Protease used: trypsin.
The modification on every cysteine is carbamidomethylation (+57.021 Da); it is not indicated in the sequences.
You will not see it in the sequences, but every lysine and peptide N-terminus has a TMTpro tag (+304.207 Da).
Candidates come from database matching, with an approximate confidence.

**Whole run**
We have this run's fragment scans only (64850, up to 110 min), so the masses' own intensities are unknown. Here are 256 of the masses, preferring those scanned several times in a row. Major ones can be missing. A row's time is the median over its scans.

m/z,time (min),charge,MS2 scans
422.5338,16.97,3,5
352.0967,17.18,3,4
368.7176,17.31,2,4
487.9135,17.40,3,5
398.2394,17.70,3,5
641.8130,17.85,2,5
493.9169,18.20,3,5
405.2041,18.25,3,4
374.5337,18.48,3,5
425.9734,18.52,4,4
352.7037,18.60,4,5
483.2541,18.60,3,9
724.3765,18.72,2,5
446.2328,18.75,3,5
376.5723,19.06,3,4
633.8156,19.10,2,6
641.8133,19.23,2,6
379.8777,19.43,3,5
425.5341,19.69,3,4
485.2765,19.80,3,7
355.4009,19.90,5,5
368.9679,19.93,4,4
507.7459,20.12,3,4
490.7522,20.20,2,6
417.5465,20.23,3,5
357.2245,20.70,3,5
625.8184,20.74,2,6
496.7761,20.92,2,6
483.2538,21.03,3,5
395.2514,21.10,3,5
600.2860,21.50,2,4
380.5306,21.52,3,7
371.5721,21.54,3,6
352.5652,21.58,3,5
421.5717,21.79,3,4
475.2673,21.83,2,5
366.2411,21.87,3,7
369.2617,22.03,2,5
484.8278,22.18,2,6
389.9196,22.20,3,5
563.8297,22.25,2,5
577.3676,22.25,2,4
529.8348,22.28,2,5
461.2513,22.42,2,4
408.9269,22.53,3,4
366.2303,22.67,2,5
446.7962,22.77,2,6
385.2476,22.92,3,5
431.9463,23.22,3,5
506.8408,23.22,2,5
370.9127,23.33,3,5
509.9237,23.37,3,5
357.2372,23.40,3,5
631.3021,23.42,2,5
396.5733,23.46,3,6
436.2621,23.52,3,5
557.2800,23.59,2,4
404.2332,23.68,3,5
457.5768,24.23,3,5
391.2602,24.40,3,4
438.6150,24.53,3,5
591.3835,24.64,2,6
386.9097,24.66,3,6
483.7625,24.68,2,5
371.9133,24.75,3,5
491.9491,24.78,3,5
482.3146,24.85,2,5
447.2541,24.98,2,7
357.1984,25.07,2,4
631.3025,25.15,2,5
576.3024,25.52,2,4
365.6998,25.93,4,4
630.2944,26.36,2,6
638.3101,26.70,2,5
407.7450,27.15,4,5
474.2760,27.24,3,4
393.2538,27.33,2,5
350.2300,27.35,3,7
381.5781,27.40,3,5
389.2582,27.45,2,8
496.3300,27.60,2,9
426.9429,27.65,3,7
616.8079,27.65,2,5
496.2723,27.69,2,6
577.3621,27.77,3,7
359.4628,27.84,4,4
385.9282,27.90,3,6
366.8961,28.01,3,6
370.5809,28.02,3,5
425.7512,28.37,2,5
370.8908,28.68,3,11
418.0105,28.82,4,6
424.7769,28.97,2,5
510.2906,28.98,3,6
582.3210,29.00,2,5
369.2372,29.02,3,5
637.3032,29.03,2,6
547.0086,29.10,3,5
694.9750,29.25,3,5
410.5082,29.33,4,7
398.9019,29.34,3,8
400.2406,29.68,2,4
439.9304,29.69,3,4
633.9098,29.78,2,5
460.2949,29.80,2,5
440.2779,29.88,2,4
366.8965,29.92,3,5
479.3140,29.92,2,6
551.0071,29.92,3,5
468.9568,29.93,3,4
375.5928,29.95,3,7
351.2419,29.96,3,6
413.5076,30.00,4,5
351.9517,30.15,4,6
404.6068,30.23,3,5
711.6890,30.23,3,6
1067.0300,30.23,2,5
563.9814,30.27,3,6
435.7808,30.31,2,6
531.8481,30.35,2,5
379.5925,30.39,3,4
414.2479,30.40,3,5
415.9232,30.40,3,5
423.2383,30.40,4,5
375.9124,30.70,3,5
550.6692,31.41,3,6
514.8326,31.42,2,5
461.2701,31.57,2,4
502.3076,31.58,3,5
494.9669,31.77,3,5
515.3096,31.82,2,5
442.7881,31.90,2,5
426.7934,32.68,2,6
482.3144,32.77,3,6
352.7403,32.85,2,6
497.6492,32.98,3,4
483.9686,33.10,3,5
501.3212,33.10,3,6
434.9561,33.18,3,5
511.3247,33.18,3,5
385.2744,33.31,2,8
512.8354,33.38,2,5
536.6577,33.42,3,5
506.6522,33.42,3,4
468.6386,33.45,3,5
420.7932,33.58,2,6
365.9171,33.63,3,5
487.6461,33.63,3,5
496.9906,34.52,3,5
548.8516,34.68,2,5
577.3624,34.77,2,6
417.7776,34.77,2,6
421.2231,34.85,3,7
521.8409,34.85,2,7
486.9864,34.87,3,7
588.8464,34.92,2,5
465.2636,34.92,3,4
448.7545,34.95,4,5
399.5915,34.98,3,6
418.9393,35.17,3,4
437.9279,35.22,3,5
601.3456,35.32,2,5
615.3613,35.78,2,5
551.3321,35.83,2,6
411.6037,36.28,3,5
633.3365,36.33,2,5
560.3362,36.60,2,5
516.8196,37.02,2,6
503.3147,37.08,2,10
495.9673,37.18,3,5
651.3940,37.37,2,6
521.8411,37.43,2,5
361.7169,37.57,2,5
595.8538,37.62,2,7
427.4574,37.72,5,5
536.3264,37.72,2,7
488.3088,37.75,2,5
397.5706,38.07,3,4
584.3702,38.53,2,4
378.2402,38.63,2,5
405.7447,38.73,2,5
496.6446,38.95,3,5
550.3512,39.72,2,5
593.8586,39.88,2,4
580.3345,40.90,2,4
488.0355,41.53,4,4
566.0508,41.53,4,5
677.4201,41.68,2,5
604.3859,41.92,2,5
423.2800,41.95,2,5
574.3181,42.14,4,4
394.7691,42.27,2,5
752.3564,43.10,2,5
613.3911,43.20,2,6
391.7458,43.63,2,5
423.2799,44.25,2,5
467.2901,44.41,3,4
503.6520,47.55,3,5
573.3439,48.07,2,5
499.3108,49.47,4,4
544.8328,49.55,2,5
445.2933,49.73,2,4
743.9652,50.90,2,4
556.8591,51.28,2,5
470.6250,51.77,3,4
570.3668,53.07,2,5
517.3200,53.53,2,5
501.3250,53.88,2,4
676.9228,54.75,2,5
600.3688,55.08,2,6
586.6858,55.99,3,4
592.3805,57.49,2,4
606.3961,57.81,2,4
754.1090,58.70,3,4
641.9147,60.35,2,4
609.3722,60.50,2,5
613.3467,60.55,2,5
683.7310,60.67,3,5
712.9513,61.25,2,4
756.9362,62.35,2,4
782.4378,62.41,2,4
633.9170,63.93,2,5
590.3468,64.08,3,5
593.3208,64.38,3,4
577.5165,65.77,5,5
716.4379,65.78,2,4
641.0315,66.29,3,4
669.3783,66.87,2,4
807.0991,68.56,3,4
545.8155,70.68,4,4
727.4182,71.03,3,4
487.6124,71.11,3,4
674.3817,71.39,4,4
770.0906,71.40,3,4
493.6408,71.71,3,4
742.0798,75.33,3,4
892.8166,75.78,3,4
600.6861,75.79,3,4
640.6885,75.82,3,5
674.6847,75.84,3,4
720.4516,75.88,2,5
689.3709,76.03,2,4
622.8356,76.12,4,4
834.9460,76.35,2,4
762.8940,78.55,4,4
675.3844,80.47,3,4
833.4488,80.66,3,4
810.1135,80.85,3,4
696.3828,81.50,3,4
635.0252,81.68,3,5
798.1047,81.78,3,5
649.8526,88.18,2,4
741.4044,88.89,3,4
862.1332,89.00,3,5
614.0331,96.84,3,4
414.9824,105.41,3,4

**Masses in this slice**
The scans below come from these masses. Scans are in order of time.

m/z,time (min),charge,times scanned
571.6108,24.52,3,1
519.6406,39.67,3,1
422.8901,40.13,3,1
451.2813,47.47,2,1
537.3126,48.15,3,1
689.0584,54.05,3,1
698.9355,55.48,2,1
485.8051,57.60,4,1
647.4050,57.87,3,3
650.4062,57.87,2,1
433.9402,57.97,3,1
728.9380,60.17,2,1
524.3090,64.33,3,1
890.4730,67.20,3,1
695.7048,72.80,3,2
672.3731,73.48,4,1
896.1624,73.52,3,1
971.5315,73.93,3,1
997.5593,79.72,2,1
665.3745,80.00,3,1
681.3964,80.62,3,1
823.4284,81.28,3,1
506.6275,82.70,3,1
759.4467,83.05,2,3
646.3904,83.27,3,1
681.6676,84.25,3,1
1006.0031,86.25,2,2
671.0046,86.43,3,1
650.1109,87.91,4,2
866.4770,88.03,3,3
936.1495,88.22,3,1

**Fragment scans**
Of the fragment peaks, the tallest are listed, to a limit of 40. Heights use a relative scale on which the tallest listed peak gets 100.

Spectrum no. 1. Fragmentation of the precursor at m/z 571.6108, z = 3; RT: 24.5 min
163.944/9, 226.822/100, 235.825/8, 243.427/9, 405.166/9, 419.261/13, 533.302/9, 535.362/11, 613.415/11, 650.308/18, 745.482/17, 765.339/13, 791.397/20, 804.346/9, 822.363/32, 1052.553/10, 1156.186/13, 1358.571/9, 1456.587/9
Candidate: NNSGNVGDGTTTDR at M+1 (highly likely)
Peak identities:
  419.261 b(1)
  533.302 b(2)
  650.308 y(6)
  765.339 y(7)
  791.397 b(5)
  804.346 y(8)-H2O
  822.363 y(8)

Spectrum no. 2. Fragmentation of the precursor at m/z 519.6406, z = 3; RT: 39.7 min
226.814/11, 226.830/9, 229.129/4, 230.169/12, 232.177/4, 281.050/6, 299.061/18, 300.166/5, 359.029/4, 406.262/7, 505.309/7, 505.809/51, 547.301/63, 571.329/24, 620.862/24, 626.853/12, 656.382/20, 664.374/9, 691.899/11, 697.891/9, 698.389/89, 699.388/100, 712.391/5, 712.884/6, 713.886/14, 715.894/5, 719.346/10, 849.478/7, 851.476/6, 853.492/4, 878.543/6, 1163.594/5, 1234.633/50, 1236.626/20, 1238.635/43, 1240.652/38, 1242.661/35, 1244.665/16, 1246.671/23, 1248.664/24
Candidate: TKGDMVAAR (almost certain)
Peak identities:
  229.129 y(2)-NH3
  300.166 y(3)-NH3
  406.262 b(1)
  505.809 b(4)²⁺
  547.301 y(5)
  571.329 b(5)²⁺
  620.862 b(6)²⁺
  656.382 b(7)²⁺
  691.899 b(8)²⁺
  719.346 y(7)

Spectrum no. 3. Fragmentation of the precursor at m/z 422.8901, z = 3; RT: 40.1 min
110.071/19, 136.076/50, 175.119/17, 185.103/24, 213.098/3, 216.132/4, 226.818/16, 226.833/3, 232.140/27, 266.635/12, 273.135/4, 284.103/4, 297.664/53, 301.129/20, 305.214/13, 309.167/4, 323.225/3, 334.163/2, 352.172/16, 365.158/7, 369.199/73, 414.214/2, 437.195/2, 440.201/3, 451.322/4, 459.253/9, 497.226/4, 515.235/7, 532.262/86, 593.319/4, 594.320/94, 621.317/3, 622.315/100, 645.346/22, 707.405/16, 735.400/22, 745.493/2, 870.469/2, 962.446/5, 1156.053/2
Candidate: N[Ammonia-loss]GYLYHGR (more likely than not)
Peak identities:
  110.071 Imm-H
  136.076 Imm-Y
  175.119 y(1)
  185.103 y(3)²⁺
  232.140 y(2)
  266.635 y(4)²⁺
  273.135 internal-YH-CO
  301.129 internal-YH
  305.214 cleaved tag
  352.172 y(3)-NH3
  369.199 y(3)
  414.214 internal-LYH
  459.253 b(2)
  515.235 y(4)-NH3
  532.262 y(4)
  594.320 a(3)
  622.315 b(3)
  645.346 y(5)
  707.405 a(4)
  735.400 b(4)

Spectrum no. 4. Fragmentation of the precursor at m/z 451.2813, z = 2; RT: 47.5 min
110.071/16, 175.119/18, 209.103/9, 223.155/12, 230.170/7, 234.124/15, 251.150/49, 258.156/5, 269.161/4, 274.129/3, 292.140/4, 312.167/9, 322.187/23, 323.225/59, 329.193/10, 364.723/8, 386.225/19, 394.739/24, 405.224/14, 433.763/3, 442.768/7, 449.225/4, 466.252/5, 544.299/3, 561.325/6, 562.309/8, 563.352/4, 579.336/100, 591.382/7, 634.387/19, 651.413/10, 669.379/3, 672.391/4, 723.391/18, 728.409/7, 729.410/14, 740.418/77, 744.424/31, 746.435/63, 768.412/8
Candidate: unknown

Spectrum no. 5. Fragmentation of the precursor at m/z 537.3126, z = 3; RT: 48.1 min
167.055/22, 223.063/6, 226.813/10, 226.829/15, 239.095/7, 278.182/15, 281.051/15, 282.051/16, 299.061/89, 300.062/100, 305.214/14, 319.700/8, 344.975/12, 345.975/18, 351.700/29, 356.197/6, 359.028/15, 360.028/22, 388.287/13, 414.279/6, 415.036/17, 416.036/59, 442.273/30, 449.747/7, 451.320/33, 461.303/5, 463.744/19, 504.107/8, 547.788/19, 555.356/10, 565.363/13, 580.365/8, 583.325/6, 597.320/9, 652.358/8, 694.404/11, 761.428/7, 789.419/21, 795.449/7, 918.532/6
Candidate: HLM[Oxidation]LTNEK (almost certain)
Peak identities:
  278.182 b(2)²⁺
  305.214 cleaved tag
  351.700 b(3)²⁺
  414.279 a(1)
  442.273 b(1)
  451.320 y(1)
  555.356 b(2)
  580.365 y(2)
  694.404 y(3)
  795.449 y(4)

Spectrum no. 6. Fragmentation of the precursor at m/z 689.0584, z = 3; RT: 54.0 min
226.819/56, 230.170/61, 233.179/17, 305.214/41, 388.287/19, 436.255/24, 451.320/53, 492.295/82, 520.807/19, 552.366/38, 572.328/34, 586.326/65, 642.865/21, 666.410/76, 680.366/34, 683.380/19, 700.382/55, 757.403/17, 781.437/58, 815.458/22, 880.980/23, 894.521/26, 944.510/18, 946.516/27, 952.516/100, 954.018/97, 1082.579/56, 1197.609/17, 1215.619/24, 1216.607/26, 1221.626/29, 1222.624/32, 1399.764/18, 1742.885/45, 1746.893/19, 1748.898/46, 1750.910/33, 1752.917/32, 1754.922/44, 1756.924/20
Candidate: MKDGMIDNTK (almost certain)
Peak identities:
  305.214 cleaved tag
  436.255 b(1)
  451.320 y(1)
  492.295 b(3)²⁺
  520.807 b(4)²⁺
  552.366 y(2)
  586.326 b(5)²⁺
  642.865 b(6)²⁺
  666.410 y(3)
  683.380 p-NH3³⁺
  700.382 b(7)²⁺
  757.403 b(8)²⁺
  781.437 y(4)
  815.458 y(9)²⁺
  894.521 y(5)
  1082.579 y(7)
  1197.609 y(8)
  1399.764 b(7)

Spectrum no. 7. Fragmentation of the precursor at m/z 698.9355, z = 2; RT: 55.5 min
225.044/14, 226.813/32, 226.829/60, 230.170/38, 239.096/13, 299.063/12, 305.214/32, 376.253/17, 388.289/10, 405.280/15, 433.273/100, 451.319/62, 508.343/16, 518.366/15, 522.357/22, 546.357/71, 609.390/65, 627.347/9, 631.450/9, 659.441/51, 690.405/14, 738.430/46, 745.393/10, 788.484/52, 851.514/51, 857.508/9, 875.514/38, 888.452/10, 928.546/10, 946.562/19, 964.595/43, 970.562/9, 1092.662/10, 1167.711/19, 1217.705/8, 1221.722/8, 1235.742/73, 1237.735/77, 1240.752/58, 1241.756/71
Candidate: QILESAK (almost certain)
Peak identities:
  305.214 cleaved tag
  405.280 a(1)
  433.273 b(1)
  451.319 y(1)
  518.366 a(2)
  522.357 y(2)
  546.357 b(2)
  609.390 y(3)
  631.450 a(3)
  659.441 b(3)
  738.430 y(4)
  788.484 b(4)
  851.514 y(5)
  857.508 b(5)-H2O
  875.514 b(5)
  928.546 b(6)-H2O
  964.595 y(6)

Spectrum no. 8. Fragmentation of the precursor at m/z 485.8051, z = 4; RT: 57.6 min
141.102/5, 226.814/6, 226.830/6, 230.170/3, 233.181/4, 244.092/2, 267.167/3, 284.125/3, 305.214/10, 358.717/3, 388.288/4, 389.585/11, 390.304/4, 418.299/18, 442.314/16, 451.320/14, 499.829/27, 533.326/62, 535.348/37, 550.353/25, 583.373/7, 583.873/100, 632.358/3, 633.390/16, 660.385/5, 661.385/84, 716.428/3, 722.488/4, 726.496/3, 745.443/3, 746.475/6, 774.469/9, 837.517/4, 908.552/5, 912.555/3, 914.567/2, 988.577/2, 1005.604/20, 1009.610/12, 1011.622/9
Candidate: LDQLPADKK (almost certain)
Peak identities:
  244.092 internal-DQ
  284.125 internal-PAD
  305.214 cleaved tag
  389.585 y(5)³⁺
  390.304 a(1)
  418.299 b(1)
  442.314 y(2)²⁺
  451.320 y(1)
  499.829 y(3)²⁺
  533.326 b(2)
  535.348 y(4)²⁺
  583.873 y(5)²⁺
  633.390 a(3)
  661.385 b(3)
  716.428 internal-PADK
  745.443 b(8)²⁺
  746.475 a(4)
  774.469 b(4)

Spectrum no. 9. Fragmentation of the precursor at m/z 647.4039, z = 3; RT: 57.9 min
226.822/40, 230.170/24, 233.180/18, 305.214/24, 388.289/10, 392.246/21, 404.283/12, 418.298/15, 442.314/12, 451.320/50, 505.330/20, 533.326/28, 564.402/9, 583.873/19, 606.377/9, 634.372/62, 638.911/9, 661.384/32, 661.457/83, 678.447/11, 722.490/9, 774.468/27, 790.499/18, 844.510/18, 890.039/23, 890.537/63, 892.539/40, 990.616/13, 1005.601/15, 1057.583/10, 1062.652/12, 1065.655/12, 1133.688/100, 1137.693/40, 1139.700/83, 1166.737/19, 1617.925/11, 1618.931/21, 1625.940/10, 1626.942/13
The same neutral mass as scan 8, at another charge and at about the same time. The peaks in common include scan 8's b(1), b(2), b(3), b(4), y(1), y(2)²⁺ and y(5)²⁺.
Candidate: LDQLPADKK (almost certain)
Peak identities:
  305.214 cleaved tag
  418.298 b(1)
  442.314 y(2)²⁺
  451.320 y(1)
  505.330 a(2)
  533.326 b(2)
  583.873 y(5)²⁺
  661.384 b(3)
  774.468 b(4)
  1057.583 b(7)
  1166.737 y(5)

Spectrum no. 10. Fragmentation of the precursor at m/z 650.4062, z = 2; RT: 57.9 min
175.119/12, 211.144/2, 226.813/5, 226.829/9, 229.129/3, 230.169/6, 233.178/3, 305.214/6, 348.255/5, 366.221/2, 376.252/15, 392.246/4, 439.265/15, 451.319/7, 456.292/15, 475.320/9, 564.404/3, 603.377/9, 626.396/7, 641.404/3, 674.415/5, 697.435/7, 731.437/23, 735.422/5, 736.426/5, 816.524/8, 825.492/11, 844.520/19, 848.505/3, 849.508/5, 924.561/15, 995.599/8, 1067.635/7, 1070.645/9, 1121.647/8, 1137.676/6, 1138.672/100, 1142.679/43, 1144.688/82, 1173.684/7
Candidate: AVQAGIPLAR (almost certain)
Peak identities:
  175.119 y(1)
  229.129 y(2)-NH3
  305.214 cleaved tag
  348.255 a(1)
  376.252 b(1)
  439.265 y(4)-NH3
  456.292 y(4)
  475.320 b(2)
  603.377 b(3)
  626.396 y(6)
  641.404 p-H2O²⁺
  674.415 b(4)
  697.435 y(7)
  731.437 b(5)
  816.524 a(6)
  825.492 y(8)
  844.520 b(6)
  924.561 y(9)

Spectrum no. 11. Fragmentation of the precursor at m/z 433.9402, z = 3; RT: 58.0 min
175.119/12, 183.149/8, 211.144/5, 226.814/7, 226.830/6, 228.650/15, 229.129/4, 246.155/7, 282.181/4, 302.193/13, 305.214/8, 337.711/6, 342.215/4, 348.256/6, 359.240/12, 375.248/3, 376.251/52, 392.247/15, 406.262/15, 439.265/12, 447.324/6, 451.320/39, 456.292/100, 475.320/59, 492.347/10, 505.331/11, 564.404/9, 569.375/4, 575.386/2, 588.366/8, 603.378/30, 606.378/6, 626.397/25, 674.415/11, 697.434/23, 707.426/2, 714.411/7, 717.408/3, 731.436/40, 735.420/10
The same neutral mass as scan 10, in a different charge state and at about the same time. Recurring here: scan 10's b(2), b(3), b(4), b(5), y(1), y(4), y(6) and y(7).
Candidate: AVQAGIPLAR (almost certain)
Peak identities:
  175.119 y(1)
  183.149 internal-IP-CO
  211.144 internal-IP
  228.650 y(4)²⁺
  229.129 y(2)-NH3
  246.155 y(2)
  282.181 internal-PLA
  305.214 cleaved tag
  342.215 y(3)-NH3
  348.256 a(1)
  359.240 y(3)
  376.251 b(1)
  439.265 y(4)-NH3
  447.324 a(2)
  456.292 y(4)
  475.320 b(2)
  569.375 y(5)
  575.386 a(3)
  603.378 b(3)
  626.397 y(6)
  674.415 b(4)
  697.434 y(7)
  714.411 b(5)-NH3
  731.436 b(5)

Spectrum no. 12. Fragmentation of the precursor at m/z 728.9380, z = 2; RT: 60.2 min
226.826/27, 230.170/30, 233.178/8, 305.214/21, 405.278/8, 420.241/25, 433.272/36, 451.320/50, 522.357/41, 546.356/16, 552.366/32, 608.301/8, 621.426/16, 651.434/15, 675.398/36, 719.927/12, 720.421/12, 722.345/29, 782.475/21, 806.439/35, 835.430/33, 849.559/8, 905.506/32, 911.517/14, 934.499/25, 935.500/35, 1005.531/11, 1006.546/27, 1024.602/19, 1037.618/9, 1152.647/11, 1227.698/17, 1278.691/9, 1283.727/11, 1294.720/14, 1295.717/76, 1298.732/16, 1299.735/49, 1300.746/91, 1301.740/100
Candidate: QLEMVTK (almost certain)
Peak identities:
  305.214 cleaved tag
  405.278 a(1)
  433.272 b(1)
  451.320 y(1)
  546.356 b(2)
  552.366 y(2)
  651.434 y(3)
  675.398 b(3)
  719.927 p-H2O²⁺
  720.421 p-NH3²⁺
  782.475 y(4)
  806.439 b(4)
  905.506 b(5)
  911.517 y(5)
  1006.546 b(6)
  1024.602 y(6)
Probable second peptide in the scan: DGMNLVAK (2+), giving y(2) 522.357, b(3) 608.301, y(3) 621.426, b(4) 722.345, b(5) 835.430, b(6) 934.499, b(7) 1005.531

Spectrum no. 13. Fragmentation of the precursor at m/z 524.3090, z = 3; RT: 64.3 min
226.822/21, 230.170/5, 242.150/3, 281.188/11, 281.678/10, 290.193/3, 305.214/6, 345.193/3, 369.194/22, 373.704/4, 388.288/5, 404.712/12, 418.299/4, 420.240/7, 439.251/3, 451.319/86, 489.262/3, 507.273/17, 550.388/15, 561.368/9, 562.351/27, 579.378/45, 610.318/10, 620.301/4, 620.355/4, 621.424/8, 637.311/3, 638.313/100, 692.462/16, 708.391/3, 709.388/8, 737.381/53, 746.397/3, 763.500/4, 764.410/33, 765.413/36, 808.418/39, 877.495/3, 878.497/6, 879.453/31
Candidate: DSMVAALQK (almost certain)
Peak identities:
  242.150 internal-LQ
  281.678 y(2)-NH3²⁺
  290.193 y(2)²⁺
  305.214 cleaved tag
  420.240 b(1)
  451.319 y(1)
  489.262 b(2)-H2O
  507.273 b(2)
  561.368 y(2)-H2O
  562.351 y(2)-NH3
  579.378 y(2)
  610.318 a(3)
  620.301 b(3)-H2O
  638.313 b(3)
  692.462 y(3)
  709.388 a(4)
  737.381 b(4)
  763.500 y(4)
  808.418 b(5)
  879.453 b(6)

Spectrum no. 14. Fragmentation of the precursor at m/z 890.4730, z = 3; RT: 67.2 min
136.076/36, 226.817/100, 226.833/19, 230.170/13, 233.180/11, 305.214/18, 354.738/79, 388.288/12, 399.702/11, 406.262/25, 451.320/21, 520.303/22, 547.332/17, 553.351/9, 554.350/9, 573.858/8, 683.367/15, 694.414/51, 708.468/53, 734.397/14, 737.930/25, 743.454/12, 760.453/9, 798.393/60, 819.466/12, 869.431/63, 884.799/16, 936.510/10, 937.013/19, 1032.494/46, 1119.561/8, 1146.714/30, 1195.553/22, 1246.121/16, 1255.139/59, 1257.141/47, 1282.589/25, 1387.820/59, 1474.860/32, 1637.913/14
Candidate: TNYDAYYSPGSPLLDTRK (almost certain)
Peak identities:
  136.076 Imm-Y
  305.214 cleaved tag
  354.738 y(3)²⁺
  406.262 b(1)
  451.320 y(1)
  520.303 b(2)
  573.858 y(7)²⁺
  683.367 b(3)
  694.414 y(10)²⁺
  708.468 y(3)
  737.930 y(11)²⁺
  798.393 b(4)
  819.466 y(12)²⁺
  869.431 b(5)
  884.799 p-NH3³⁺
  936.510 y(14)²⁺
  937.013 y(14)²⁺ M+1
  1032.494 b(6)
  1146.714 y(7)
  1195.553 b(7)
  1282.589 b(8)
  1387.820 y(10)
  1474.860 y(11)
  1637.913 y(12)

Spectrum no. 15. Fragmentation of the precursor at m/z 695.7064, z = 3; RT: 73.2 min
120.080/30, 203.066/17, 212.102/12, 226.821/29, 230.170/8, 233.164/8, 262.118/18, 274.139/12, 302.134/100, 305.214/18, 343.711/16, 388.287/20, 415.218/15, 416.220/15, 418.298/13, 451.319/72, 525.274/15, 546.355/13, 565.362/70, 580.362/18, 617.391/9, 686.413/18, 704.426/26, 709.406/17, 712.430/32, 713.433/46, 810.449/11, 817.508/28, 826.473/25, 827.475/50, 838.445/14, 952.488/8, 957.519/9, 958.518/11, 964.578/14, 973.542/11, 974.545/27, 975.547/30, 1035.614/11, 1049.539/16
Candidate: DLAMQVCEHFVK (less likely)
Peak identities:
  120.080 Imm-F
  305.214 cleaved tag
  451.319 y(1)

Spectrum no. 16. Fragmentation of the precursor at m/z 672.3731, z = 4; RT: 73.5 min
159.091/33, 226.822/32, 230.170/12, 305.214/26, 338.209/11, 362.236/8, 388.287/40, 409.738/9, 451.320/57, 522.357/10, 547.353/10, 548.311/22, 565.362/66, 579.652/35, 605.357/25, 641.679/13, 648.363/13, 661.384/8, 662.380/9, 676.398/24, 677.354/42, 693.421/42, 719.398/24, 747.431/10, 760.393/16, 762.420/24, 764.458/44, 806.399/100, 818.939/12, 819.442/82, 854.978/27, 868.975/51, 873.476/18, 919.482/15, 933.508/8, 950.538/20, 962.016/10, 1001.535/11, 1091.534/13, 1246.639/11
Candidate: GWEELGDKNVWAQNK (almost certain)
Peak identities:
  159.091 Imm-W
  305.214 cleaved tag
  362.236 b(1)
  451.320 y(1)
  547.353 y(2)-H2O
  548.311 b(2)
  565.362 y(2)
  605.357 internal-GDK
  662.380 internal-DKN
  676.398 y(3)-NH3
  677.354 b(3)
  693.421 y(3)
  719.398 internal-GDKN
  747.431 y(4)-NH3
  762.420 b(8)²⁺
  764.458 y(4)
  806.399 b(4)
  819.442 b(9)²⁺
  868.975 b(10)²⁺
  919.482 b(5)
  933.508 y(5)-NH3
  950.538 y(5)
  962.016 b(11)²⁺
  1091.534 b(7)

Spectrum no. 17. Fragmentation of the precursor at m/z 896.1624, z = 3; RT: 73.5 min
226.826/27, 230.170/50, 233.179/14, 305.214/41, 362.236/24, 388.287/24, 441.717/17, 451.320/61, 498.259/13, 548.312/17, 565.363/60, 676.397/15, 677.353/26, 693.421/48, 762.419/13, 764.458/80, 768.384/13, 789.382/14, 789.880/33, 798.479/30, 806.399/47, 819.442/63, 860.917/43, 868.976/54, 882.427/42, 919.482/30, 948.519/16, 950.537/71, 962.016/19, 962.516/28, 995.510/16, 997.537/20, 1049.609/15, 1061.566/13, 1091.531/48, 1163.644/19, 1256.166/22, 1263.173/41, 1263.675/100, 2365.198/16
Same neutral mass as scan 16, in a different charge state and at about the same time. Recurring here: scan 16's b(9)²⁺, b(10)²⁺, b(11)²⁺, y(1), y(2), y(3), y(4) and y(5).
Candidate: GWEELGDKNVWAQNK (almost certain)
Peak identities:
  305.214 cleaved tag
  362.236 b(1)
  451.320 y(1)
  548.312 b(2)
  565.363 y(2)
  676.397 y(3)-NH3
  677.353 b(3)
  693.421 y(3)
  762.419 b(8)²⁺
  764.458 y(4)
  798.479 y(8)²⁺
  806.399 b(4)
  819.442 b(9)²⁺
  868.976 b(10)²⁺
  919.482 b(5)
  950.537 y(5)
  962.016 b(11)²⁺
  962.516 b(11)²⁺ M+1
  997.537 b(12)²⁺
  1049.609 y(6)
  1061.566 b(13)²⁺
  1091.531 b(7)
  1163.644 y(7)

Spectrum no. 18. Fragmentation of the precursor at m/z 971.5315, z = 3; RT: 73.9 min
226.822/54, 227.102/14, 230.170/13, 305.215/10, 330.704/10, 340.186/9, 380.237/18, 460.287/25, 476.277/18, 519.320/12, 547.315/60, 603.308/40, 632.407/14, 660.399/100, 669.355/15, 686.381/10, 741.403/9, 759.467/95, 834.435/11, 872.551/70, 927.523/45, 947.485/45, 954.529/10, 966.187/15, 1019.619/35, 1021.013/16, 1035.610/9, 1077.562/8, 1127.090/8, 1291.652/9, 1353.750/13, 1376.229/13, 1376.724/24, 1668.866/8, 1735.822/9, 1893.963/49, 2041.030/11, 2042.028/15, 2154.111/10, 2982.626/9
Candidate: GNAIVLFPEGEQGNFKPTTER (almost certain)
Peak identities:
  227.102 internal-PE
  305.215 cleaved tag
  476.277 b(2)
  519.320 a(3)
  547.315 b(3)
  603.308 y(5)
  632.407 a(4)
  660.399 b(4)
  741.403 y(10)²⁺
  759.467 b(5)
  834.435 y(12)²⁺
  872.551 b(6)
  947.485 y(14)²⁺
  1019.619 b(7)
  1021.013 y(15)²⁺
  1035.610 y(6)
  1077.562 y(16)²⁺
  1127.090 y(17)²⁺
  1353.750 y(9)
  1893.963 y(14)
  2041.030 y(15)
  2042.028 y(15) M+1
  2154.111 y(16)

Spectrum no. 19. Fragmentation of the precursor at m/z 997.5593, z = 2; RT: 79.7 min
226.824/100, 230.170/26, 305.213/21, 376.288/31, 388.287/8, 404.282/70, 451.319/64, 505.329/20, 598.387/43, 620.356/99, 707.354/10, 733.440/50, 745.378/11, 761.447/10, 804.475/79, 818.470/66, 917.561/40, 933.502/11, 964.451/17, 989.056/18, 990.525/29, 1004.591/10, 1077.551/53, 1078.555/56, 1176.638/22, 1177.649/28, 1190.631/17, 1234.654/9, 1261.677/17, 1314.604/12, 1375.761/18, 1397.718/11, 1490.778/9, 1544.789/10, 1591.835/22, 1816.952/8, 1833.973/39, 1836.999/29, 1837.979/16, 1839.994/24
Candidate: VTDLAISGDGYFK (almost certain)
Peak identities:
  305.213 cleaved tag
  376.288 a(1)
  404.282 b(1)
  451.319 y(1)
  505.329 b(2)
  598.387 y(2)
  620.356 b(3)
  733.440 b(4)
  761.447 y(3)
  804.475 b(5)
  818.470 y(4)
  917.561 b(6)
  933.502 y(5)
  990.525 y(6)
  1004.591 b(7)
  1077.551 y(7)
  1078.555 y(7) M+1
  1176.638 b(9)
  1177.649 b(9) M+1
  1190.631 y(8)
  1261.677 y(9)

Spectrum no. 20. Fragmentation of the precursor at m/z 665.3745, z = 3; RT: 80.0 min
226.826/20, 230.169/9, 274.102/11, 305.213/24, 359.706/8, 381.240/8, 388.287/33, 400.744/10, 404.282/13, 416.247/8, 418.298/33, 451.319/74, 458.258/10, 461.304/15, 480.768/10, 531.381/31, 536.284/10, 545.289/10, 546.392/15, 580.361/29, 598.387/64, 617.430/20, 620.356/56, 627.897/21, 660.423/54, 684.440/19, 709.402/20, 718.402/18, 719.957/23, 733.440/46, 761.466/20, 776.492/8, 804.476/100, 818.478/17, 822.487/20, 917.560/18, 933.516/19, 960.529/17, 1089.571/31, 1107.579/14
Same neutral mass as scan 19, at another charge and at about the same time. Recurring here: scan 19's b(1), b(3), b(4), b(5), b(6), y(1), y(2) and y(4).
Candidate: VTDLAISGDGYFK (almost certain)
Peak identities:
  305.213 cleaved tag
  404.282 b(1)
  451.319 y(1)
  598.387 y(2)
  620.356 b(3)
  733.440 b(4)
  804.476 b(5)
  818.478 y(4)
  917.560 b(6)
Probable second peptide in the scan: IIETGDSSLALKLEEK (4+), giving b(2) 531.381, y(2) 580.361, b(3) 660.423, y(3) 709.402, b(4) 761.466, y(4) 822.487, b(6) 933.516, b(8) 1107.579

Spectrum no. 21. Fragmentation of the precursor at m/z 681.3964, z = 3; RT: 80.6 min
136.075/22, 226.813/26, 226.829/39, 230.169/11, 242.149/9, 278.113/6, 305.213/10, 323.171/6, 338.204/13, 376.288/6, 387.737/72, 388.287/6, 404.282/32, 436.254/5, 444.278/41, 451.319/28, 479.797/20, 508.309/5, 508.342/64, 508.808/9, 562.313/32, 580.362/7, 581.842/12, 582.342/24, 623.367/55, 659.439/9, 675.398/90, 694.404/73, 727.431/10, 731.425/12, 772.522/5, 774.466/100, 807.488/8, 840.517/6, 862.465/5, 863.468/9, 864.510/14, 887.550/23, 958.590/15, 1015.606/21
Candidate: GAEIVLAGYGIADGK (almost certain)
Peak identities:
  136.075 Imm-Y
  242.149 internal-LAG
  278.113 internal-GYG
  305.213 cleaved tag
  451.319 y(1)
  508.342 y(2)
  562.313 b(3)
  623.367 y(3)
  675.398 b(4)
  694.404 y(4)
  774.466 b(5)
  807.488 y(5)
  864.510 y(6)
  887.550 b(6)
  958.590 b(7)
  1015.606 b(8)

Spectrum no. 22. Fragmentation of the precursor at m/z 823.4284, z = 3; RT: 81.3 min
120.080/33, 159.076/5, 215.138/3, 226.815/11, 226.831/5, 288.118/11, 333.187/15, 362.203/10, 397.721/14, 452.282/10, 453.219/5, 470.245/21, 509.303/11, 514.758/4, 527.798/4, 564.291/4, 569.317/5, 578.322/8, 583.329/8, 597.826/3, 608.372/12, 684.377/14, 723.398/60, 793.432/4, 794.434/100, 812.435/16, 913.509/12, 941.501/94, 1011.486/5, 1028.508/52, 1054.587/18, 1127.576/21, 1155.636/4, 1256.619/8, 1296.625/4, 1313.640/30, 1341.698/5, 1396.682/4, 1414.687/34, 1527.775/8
Candidate: FGVDAFITGEVSEQTIHSAR (almost certain)
Peak identities:
  120.080 Imm-F
  159.076 internal-TG
  215.138 internal-IT
  288.118 internal-TGE
  333.187 y(3)
  452.282 b(1)
  453.219 y(4)-NH3
  470.245 y(4)
  509.303 b(2)
  514.758 y(9)²⁺
  564.291 y(10)²⁺
  583.329 y(5)
  608.372 b(3)
  684.377 y(6)
  723.398 b(4)
  794.434 b(5)
  812.435 y(7)
  913.509 a(6)
  941.501 b(6)
  1011.486 y(9)-NH3
  1028.508 y(9)
  1054.587 b(7)
  1127.576 y(10)
  1155.636 b(8)
  1256.619 y(11)
  1296.625 y(12)-NH3
  1313.640 y(12)
  1341.698 b(10)
  1396.682 y(13)-H2O
  1414.687 y(13)

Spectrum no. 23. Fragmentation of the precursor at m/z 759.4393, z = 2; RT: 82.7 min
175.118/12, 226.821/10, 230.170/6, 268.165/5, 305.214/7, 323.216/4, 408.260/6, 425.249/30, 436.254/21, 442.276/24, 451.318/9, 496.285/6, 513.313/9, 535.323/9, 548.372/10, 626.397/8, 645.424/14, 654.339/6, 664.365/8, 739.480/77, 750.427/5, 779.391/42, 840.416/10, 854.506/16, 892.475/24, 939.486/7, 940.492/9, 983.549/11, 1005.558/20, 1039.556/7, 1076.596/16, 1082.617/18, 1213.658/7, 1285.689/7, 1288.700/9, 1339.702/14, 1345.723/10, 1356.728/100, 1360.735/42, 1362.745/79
Candidate: MVEDILAPGLR (almost certain)
Peak identities:
  175.118 y(1)
  268.165 internal-PGL
  305.214 cleaved tag
  408.260 a(1)
  425.249 y(4)-NH3
  436.254 b(1)
  442.276 y(4)
  496.285 y(5)-NH3
  513.313 y(5)
  535.323 b(2)
  626.397 y(6)
  664.365 b(3)
  739.480 y(7)
  750.427 p-H2O²⁺
  779.391 b(4)
  854.506 y(8)
  892.475 b(5)
  983.549 y(9)
  1005.558 b(6)
  1076.596 b(7)
  1082.617 y(10)

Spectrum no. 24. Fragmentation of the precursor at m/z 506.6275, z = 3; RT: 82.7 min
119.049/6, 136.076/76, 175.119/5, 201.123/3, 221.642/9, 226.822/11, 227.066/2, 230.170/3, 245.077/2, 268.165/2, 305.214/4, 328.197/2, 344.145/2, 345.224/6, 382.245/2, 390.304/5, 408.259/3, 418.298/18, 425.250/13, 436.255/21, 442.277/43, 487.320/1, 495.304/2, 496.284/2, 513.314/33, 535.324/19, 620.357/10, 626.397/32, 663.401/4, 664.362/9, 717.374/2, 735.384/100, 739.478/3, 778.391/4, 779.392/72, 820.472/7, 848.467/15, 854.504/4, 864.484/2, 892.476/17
The same neutral mass as scan 23, in a different charge state and at about the same time. Recurring here: that scan's b(4), b(5), y(1), y(4), y(5), y(6), y(7) and y(8).
Candidate: MVEDILAPGLR (almost certain)
Peak identities:
  175.119 y(1)
  221.642 y(4)²⁺
  227.066 internal-ED-H2O
  245.077 internal-ED
  268.165 internal-PGL
  305.214 cleaved tag
  328.197 y(3)-NH3
  344.145 internal-VED
  345.224 y(3)
  408.259 a(1)
  425.250 y(4)-NH3
  436.255 b(1)
  442.277 y(4)
  496.284 y(5)-NH3
  513.314 y(5)
  535.324 b(2)
  626.397 y(6)
  664.362 b(3)
  739.478 y(7)
  779.392 b(4)
  854.504 y(8)
  864.484 a(5)
  892.476 b(5)

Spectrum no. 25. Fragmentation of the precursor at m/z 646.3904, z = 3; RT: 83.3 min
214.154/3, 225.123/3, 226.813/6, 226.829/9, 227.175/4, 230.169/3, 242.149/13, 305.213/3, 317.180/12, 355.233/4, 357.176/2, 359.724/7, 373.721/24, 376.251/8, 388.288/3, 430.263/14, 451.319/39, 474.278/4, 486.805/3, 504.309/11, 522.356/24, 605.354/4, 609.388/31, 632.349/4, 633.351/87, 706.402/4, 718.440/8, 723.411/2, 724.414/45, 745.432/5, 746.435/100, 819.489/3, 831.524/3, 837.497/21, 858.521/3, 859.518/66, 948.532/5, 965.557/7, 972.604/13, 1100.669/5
Candidate: AQEIILQLDSAK (almost certain)
Peak identities:
  214.154 internal-LQ-CO
  227.175 internal-II
  242.149 internal-LQ
  305.213 cleaved tag
  355.233 internal-ILQ
  357.176 internal-QLD
  376.251 b(1)
  451.319 y(1)
  474.278 y(6)-H2O²⁺
  504.309 b(2)
  522.356 y(2)
  605.354 a(3)
  609.388 y(3)
  633.351 b(3)
  706.402 y(4)-H2O
  718.440 a(4)
  724.414 y(4)
  746.435 b(4)
  819.489 y(5)-H2O
  831.524 a(5)
  837.497 y(5)
  859.518 b(5)
  948.532 y(6)-NH3
  965.557 y(6)
  972.604 b(6)
  1100.669 b(7)

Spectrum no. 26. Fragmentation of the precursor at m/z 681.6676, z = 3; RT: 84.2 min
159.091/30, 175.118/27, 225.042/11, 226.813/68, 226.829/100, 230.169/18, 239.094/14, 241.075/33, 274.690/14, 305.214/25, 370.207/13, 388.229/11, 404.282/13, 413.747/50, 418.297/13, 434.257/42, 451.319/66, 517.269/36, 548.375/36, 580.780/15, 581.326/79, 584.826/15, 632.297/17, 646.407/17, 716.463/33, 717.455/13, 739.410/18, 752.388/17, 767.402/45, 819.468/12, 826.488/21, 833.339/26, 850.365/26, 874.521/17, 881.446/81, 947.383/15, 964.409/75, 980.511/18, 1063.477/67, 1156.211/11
Candidate: EFWNVVNW[Dioxidation]DEAAAR (highly likely)
Peak identities:
  159.091 Imm-W
  175.118 y(1)
  305.214 cleaved tag
  388.229 y(4)
  434.257 b(1)
  517.269 y(5)
  581.326 b(2)
  632.297 y(6)
  739.410 a(3)
  767.402 b(3)
  833.339 y(7)-NH3
  850.365 y(7)
  881.446 b(4)
  947.383 y(8)-NH3
  964.409 y(8)
  980.511 b(5)
  1063.477 y(9)

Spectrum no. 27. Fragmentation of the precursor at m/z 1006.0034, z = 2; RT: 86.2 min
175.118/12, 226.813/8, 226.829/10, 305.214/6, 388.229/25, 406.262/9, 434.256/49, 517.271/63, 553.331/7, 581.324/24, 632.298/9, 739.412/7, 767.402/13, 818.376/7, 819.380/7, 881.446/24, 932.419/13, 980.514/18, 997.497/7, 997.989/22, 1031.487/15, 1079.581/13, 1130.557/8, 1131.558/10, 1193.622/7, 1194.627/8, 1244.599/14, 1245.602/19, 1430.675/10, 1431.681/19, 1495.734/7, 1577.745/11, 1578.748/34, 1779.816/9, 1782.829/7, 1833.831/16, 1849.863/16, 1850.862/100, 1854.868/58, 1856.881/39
Compared with scan 26, this peptide measures about 31.99 Da lighter. Recurring here: scan 26's b(2), b(3), b(4), b(5), y(1), y(4), y(5) and y(6). Moved by the same mass: scan 26's y(7) to 818.376, y(8) to 932.419, y(9) to 1031.487.
Candidate: EFWNVVNWDEAAAR (almost certain)
Peak identities:
  175.118 y(1)
  305.214 cleaved tag
  388.229 y(4)
  406.262 a(1)
  434.256 b(1)
  517.271 y(5)
  553.331 a(2)
  581.324 b(2)
  632.298 y(6)
  739.412 a(3)
  767.402 b(3)
  818.376 y(7)
  819.380 y(7) M+1
  881.446 b(4)
  932.419 y(8)
  980.514 b(5)
  1031.487 y(9)
  1079.581 b(6)
  1130.557 y(10)
  1131.558 y(10) M+1
  1193.622 b(7)
  1194.627 b(7) M+1
  1244.599 y(11)
  1245.602 y(11) M+1
  1430.675 y(12)
  1577.745 y(13)

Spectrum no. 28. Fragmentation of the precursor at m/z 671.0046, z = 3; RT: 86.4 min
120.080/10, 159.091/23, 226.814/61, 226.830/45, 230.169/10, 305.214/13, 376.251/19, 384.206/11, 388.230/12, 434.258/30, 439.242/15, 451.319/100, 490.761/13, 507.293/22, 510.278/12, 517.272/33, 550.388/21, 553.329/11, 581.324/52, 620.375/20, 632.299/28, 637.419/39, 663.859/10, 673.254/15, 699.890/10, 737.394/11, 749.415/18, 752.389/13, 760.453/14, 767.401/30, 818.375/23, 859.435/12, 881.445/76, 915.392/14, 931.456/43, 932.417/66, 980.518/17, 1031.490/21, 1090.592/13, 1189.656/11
The same neutral mass as scan 27, at another charge and at about the same time. The peaks in common include scan 27's b(4), b(5), y(4), y(5), y(6), y(7), y(8) and y(9).
Candidate: EFWNVVNWDEAAAR (almost certain)
Peak identities:
  120.080 Imm-F
  159.091 Imm-W
  305.214 cleaved tag
  388.230 y(4)
  434.258 b(1)
  517.272 y(5)
  553.329 a(2)
  581.324 b(2)
  632.299 y(6)
  767.401 b(3)
  818.375 y(7)
  881.445 b(4)
  915.392 y(8)-NH3
  932.417 y(8)
  980.518 b(5)
  1031.490 y(9)

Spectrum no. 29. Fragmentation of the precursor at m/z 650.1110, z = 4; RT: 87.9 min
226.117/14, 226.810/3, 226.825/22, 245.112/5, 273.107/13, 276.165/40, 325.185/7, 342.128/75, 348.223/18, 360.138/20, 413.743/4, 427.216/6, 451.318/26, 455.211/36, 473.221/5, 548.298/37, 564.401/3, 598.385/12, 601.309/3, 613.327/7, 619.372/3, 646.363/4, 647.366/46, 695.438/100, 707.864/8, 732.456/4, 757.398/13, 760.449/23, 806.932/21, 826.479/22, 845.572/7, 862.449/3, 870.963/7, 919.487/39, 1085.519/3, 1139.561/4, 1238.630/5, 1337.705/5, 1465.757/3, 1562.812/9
Candidate: AGDVIPQVVNVVLSERPEDTR (highly likely)
Peak identities:
  276.165 y(2)
  325.185 internal-PQV
  342.128 internal-PED
  548.298 b(3)
  601.309 y(10)²⁺
  613.327 y(16)³⁺
  619.372 a(4)
  647.366 b(4)
  707.864 y(12)²⁺
  732.456 a(5)
  757.398 y(13)²⁺
  760.449 b(5)
  806.932 y(14)²⁺
  862.449 y(15)-NH3²⁺
  870.963 y(15)²⁺
  919.487 y(16)²⁺
  1085.519 y(9)-NH3

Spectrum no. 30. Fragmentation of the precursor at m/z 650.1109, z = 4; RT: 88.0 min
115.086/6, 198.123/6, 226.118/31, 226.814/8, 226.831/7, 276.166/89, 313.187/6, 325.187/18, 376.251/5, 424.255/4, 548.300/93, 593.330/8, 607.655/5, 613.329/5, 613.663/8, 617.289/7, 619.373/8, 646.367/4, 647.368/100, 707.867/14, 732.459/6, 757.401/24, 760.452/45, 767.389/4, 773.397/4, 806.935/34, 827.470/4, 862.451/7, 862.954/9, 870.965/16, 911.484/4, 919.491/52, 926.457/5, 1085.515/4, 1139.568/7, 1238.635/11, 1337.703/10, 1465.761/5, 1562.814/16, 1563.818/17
The same precursor as scan 29 and at about the same time. Shared peaks include scan 29's b(5), y(2), y(12)²⁺, y(13)²⁺, y(14)²⁺, y(15)²⁺, y(16)²⁺ and y(16)³⁺.
Candidate: AGDVIPQVVNVVLSERPEDTR (almost certain)
Peak identities:
  198.123 internal-PQ-CO
  226.118 internal-PQ
  276.166 y(2)
  313.187 internal-VVN
  325.187 internal-PQV
  376.251 b(1)
  424.255 internal-PQVV
  548.300 b(3)
  613.329 y(16)³⁺
  613.663 y(16)³⁺ M+1
  617.289 y(5)
  619.373 a(4)
  647.368 b(4)
  707.867 y(12)²⁺
  732.459 a(5)
  757.401 y(13)²⁺
  760.452 b(5)
  773.397 y(6)
  806.935 y(14)²⁺
  862.451 y(15)-NH3²⁺
  862.954 y(15)-NH3²⁺ M+1
  870.965 y(15)²⁺
  919.491 y(16)²⁺
  1085.515 y(9)-NH3

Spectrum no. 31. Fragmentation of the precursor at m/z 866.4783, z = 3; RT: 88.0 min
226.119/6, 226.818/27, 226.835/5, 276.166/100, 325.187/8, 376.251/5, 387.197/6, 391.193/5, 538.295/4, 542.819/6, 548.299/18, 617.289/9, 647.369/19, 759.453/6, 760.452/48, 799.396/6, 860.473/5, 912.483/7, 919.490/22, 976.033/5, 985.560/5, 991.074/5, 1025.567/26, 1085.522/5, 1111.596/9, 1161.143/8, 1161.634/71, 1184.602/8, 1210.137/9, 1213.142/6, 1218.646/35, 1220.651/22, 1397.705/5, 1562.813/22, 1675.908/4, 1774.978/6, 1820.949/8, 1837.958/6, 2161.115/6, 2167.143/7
Same neutral mass as scan 30, in a different charge state and at about the same time. Shared peaks include that scan's b(1), b(3), b(4), b(5), y(2), y(5) and y(16)²⁺.
Candidate: AGDVIPQVVNVVLSERPEDTR (highly likely)
Peak identities:
  226.119 internal-PQ
  276.166 y(2)
  325.187 internal-PQV
  376.251 b(1)
  387.197 y(6)²⁺
  391.193 y(3)
  538.295 internal-PQVVN
  548.299 b(3)
  617.289 y(5)
  647.369 b(4)
  760.452 b(5)
  860.473 p-H2O³⁺
  919.490 y(16)²⁺
  976.033 y(17)²⁺
  985.560 b(7)
  991.074 b(16)²⁺
  1025.567 y(18)²⁺
  1085.522 y(9)-NH3
  1111.596 y(20)²⁺
  1161.634 b(19)²⁺
  1397.705 y(12)-NH3
  1820.949 y(16)-NH3

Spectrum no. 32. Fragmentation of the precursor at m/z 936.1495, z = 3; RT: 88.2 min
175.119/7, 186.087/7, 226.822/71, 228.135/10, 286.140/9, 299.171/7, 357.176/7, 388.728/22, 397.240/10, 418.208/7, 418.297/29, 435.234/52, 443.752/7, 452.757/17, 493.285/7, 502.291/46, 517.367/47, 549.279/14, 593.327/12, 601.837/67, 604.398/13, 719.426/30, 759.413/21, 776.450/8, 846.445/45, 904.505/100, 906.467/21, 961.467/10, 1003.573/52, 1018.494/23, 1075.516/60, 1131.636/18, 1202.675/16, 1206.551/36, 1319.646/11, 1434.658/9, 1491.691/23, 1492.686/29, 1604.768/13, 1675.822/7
Candidate: IVSDGQVQALGDLMGGDSPLNPYR (almost certain)
Peak identities:
  175.119 y(1)
  186.087 internal-GQ
  228.135 internal-QV
  286.140 internal-LGD
  299.171 internal-VQA
  357.176 internal-ALGD
  418.208 y(3)-NH3
  418.297 b(1)
  435.234 y(3)
  517.367 b(2)
  549.279 y(4)
  604.398 b(3)
  719.426 b(4)
  759.413 y(6)
  776.450 b(5)
  846.445 y(7)
  904.505 b(6)
  961.467 y(8)
  1003.573 b(7)
  1018.494 y(9)
  1075.516 y(10)
  1131.636 b(8)
  1202.675 b(9)
  1206.551 y(11)
  1319.646 y(12)
  1434.658 y(13)
  1491.691 y(14)
  1492.686 y(14) M+1
  1604.768 y(15)
  1675.822 y(16)

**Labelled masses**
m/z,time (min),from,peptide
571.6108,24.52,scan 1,NNSGNVGDGTTTDR at M+1
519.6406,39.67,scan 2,TKGDMVAAR
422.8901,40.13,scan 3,N[Ammonia-loss]GYLYHGR (uncertain)
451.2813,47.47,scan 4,unassigned
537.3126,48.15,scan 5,HLM[Oxidation]LTNEK
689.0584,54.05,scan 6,MKDGMIDNTK
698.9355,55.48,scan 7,QILESAK
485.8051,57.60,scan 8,LDQLPADKK
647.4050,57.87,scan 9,LDQLPADKK
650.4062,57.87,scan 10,AVQAGIPLAR
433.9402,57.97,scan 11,AVQAGIPLAR
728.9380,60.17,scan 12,QLEMVTK
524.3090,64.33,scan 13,DSMVAALQK
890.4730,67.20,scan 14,TNYDAYYSPGSPLLDTRK
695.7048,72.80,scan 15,DLAMQVCEHFVK (only a guess)
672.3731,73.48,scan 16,GWEELGDKNVWAQNK
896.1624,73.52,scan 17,GWEELGDKNVWAQNK
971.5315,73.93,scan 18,GNAIVLFPEGEQGNFKPTTER
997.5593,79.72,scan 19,VTDLAISGDGYFK
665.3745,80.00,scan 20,VTDLAISGDGYFK
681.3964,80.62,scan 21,GAEIVLAGYGIADGK
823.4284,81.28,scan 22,FGVDAFITGEVSEQTIHSAR
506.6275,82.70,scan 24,MVEDILAPGLR
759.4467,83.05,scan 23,MVEDILAPGLR
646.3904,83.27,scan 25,AQEIILQLDSAK
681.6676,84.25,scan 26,EFWNVVNW[Dioxidation]DEAAAR
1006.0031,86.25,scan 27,EFWNVVNWDEAAAR
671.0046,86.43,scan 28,EFWNVVNWDEAAAR
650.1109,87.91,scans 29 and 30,AGDVIPQVVNVVLSERPEDTR
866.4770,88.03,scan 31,AGDVIPQVVNVVLSERPEDTR
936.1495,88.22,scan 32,IVSDGQVQALGDLMGGDSPLNPYR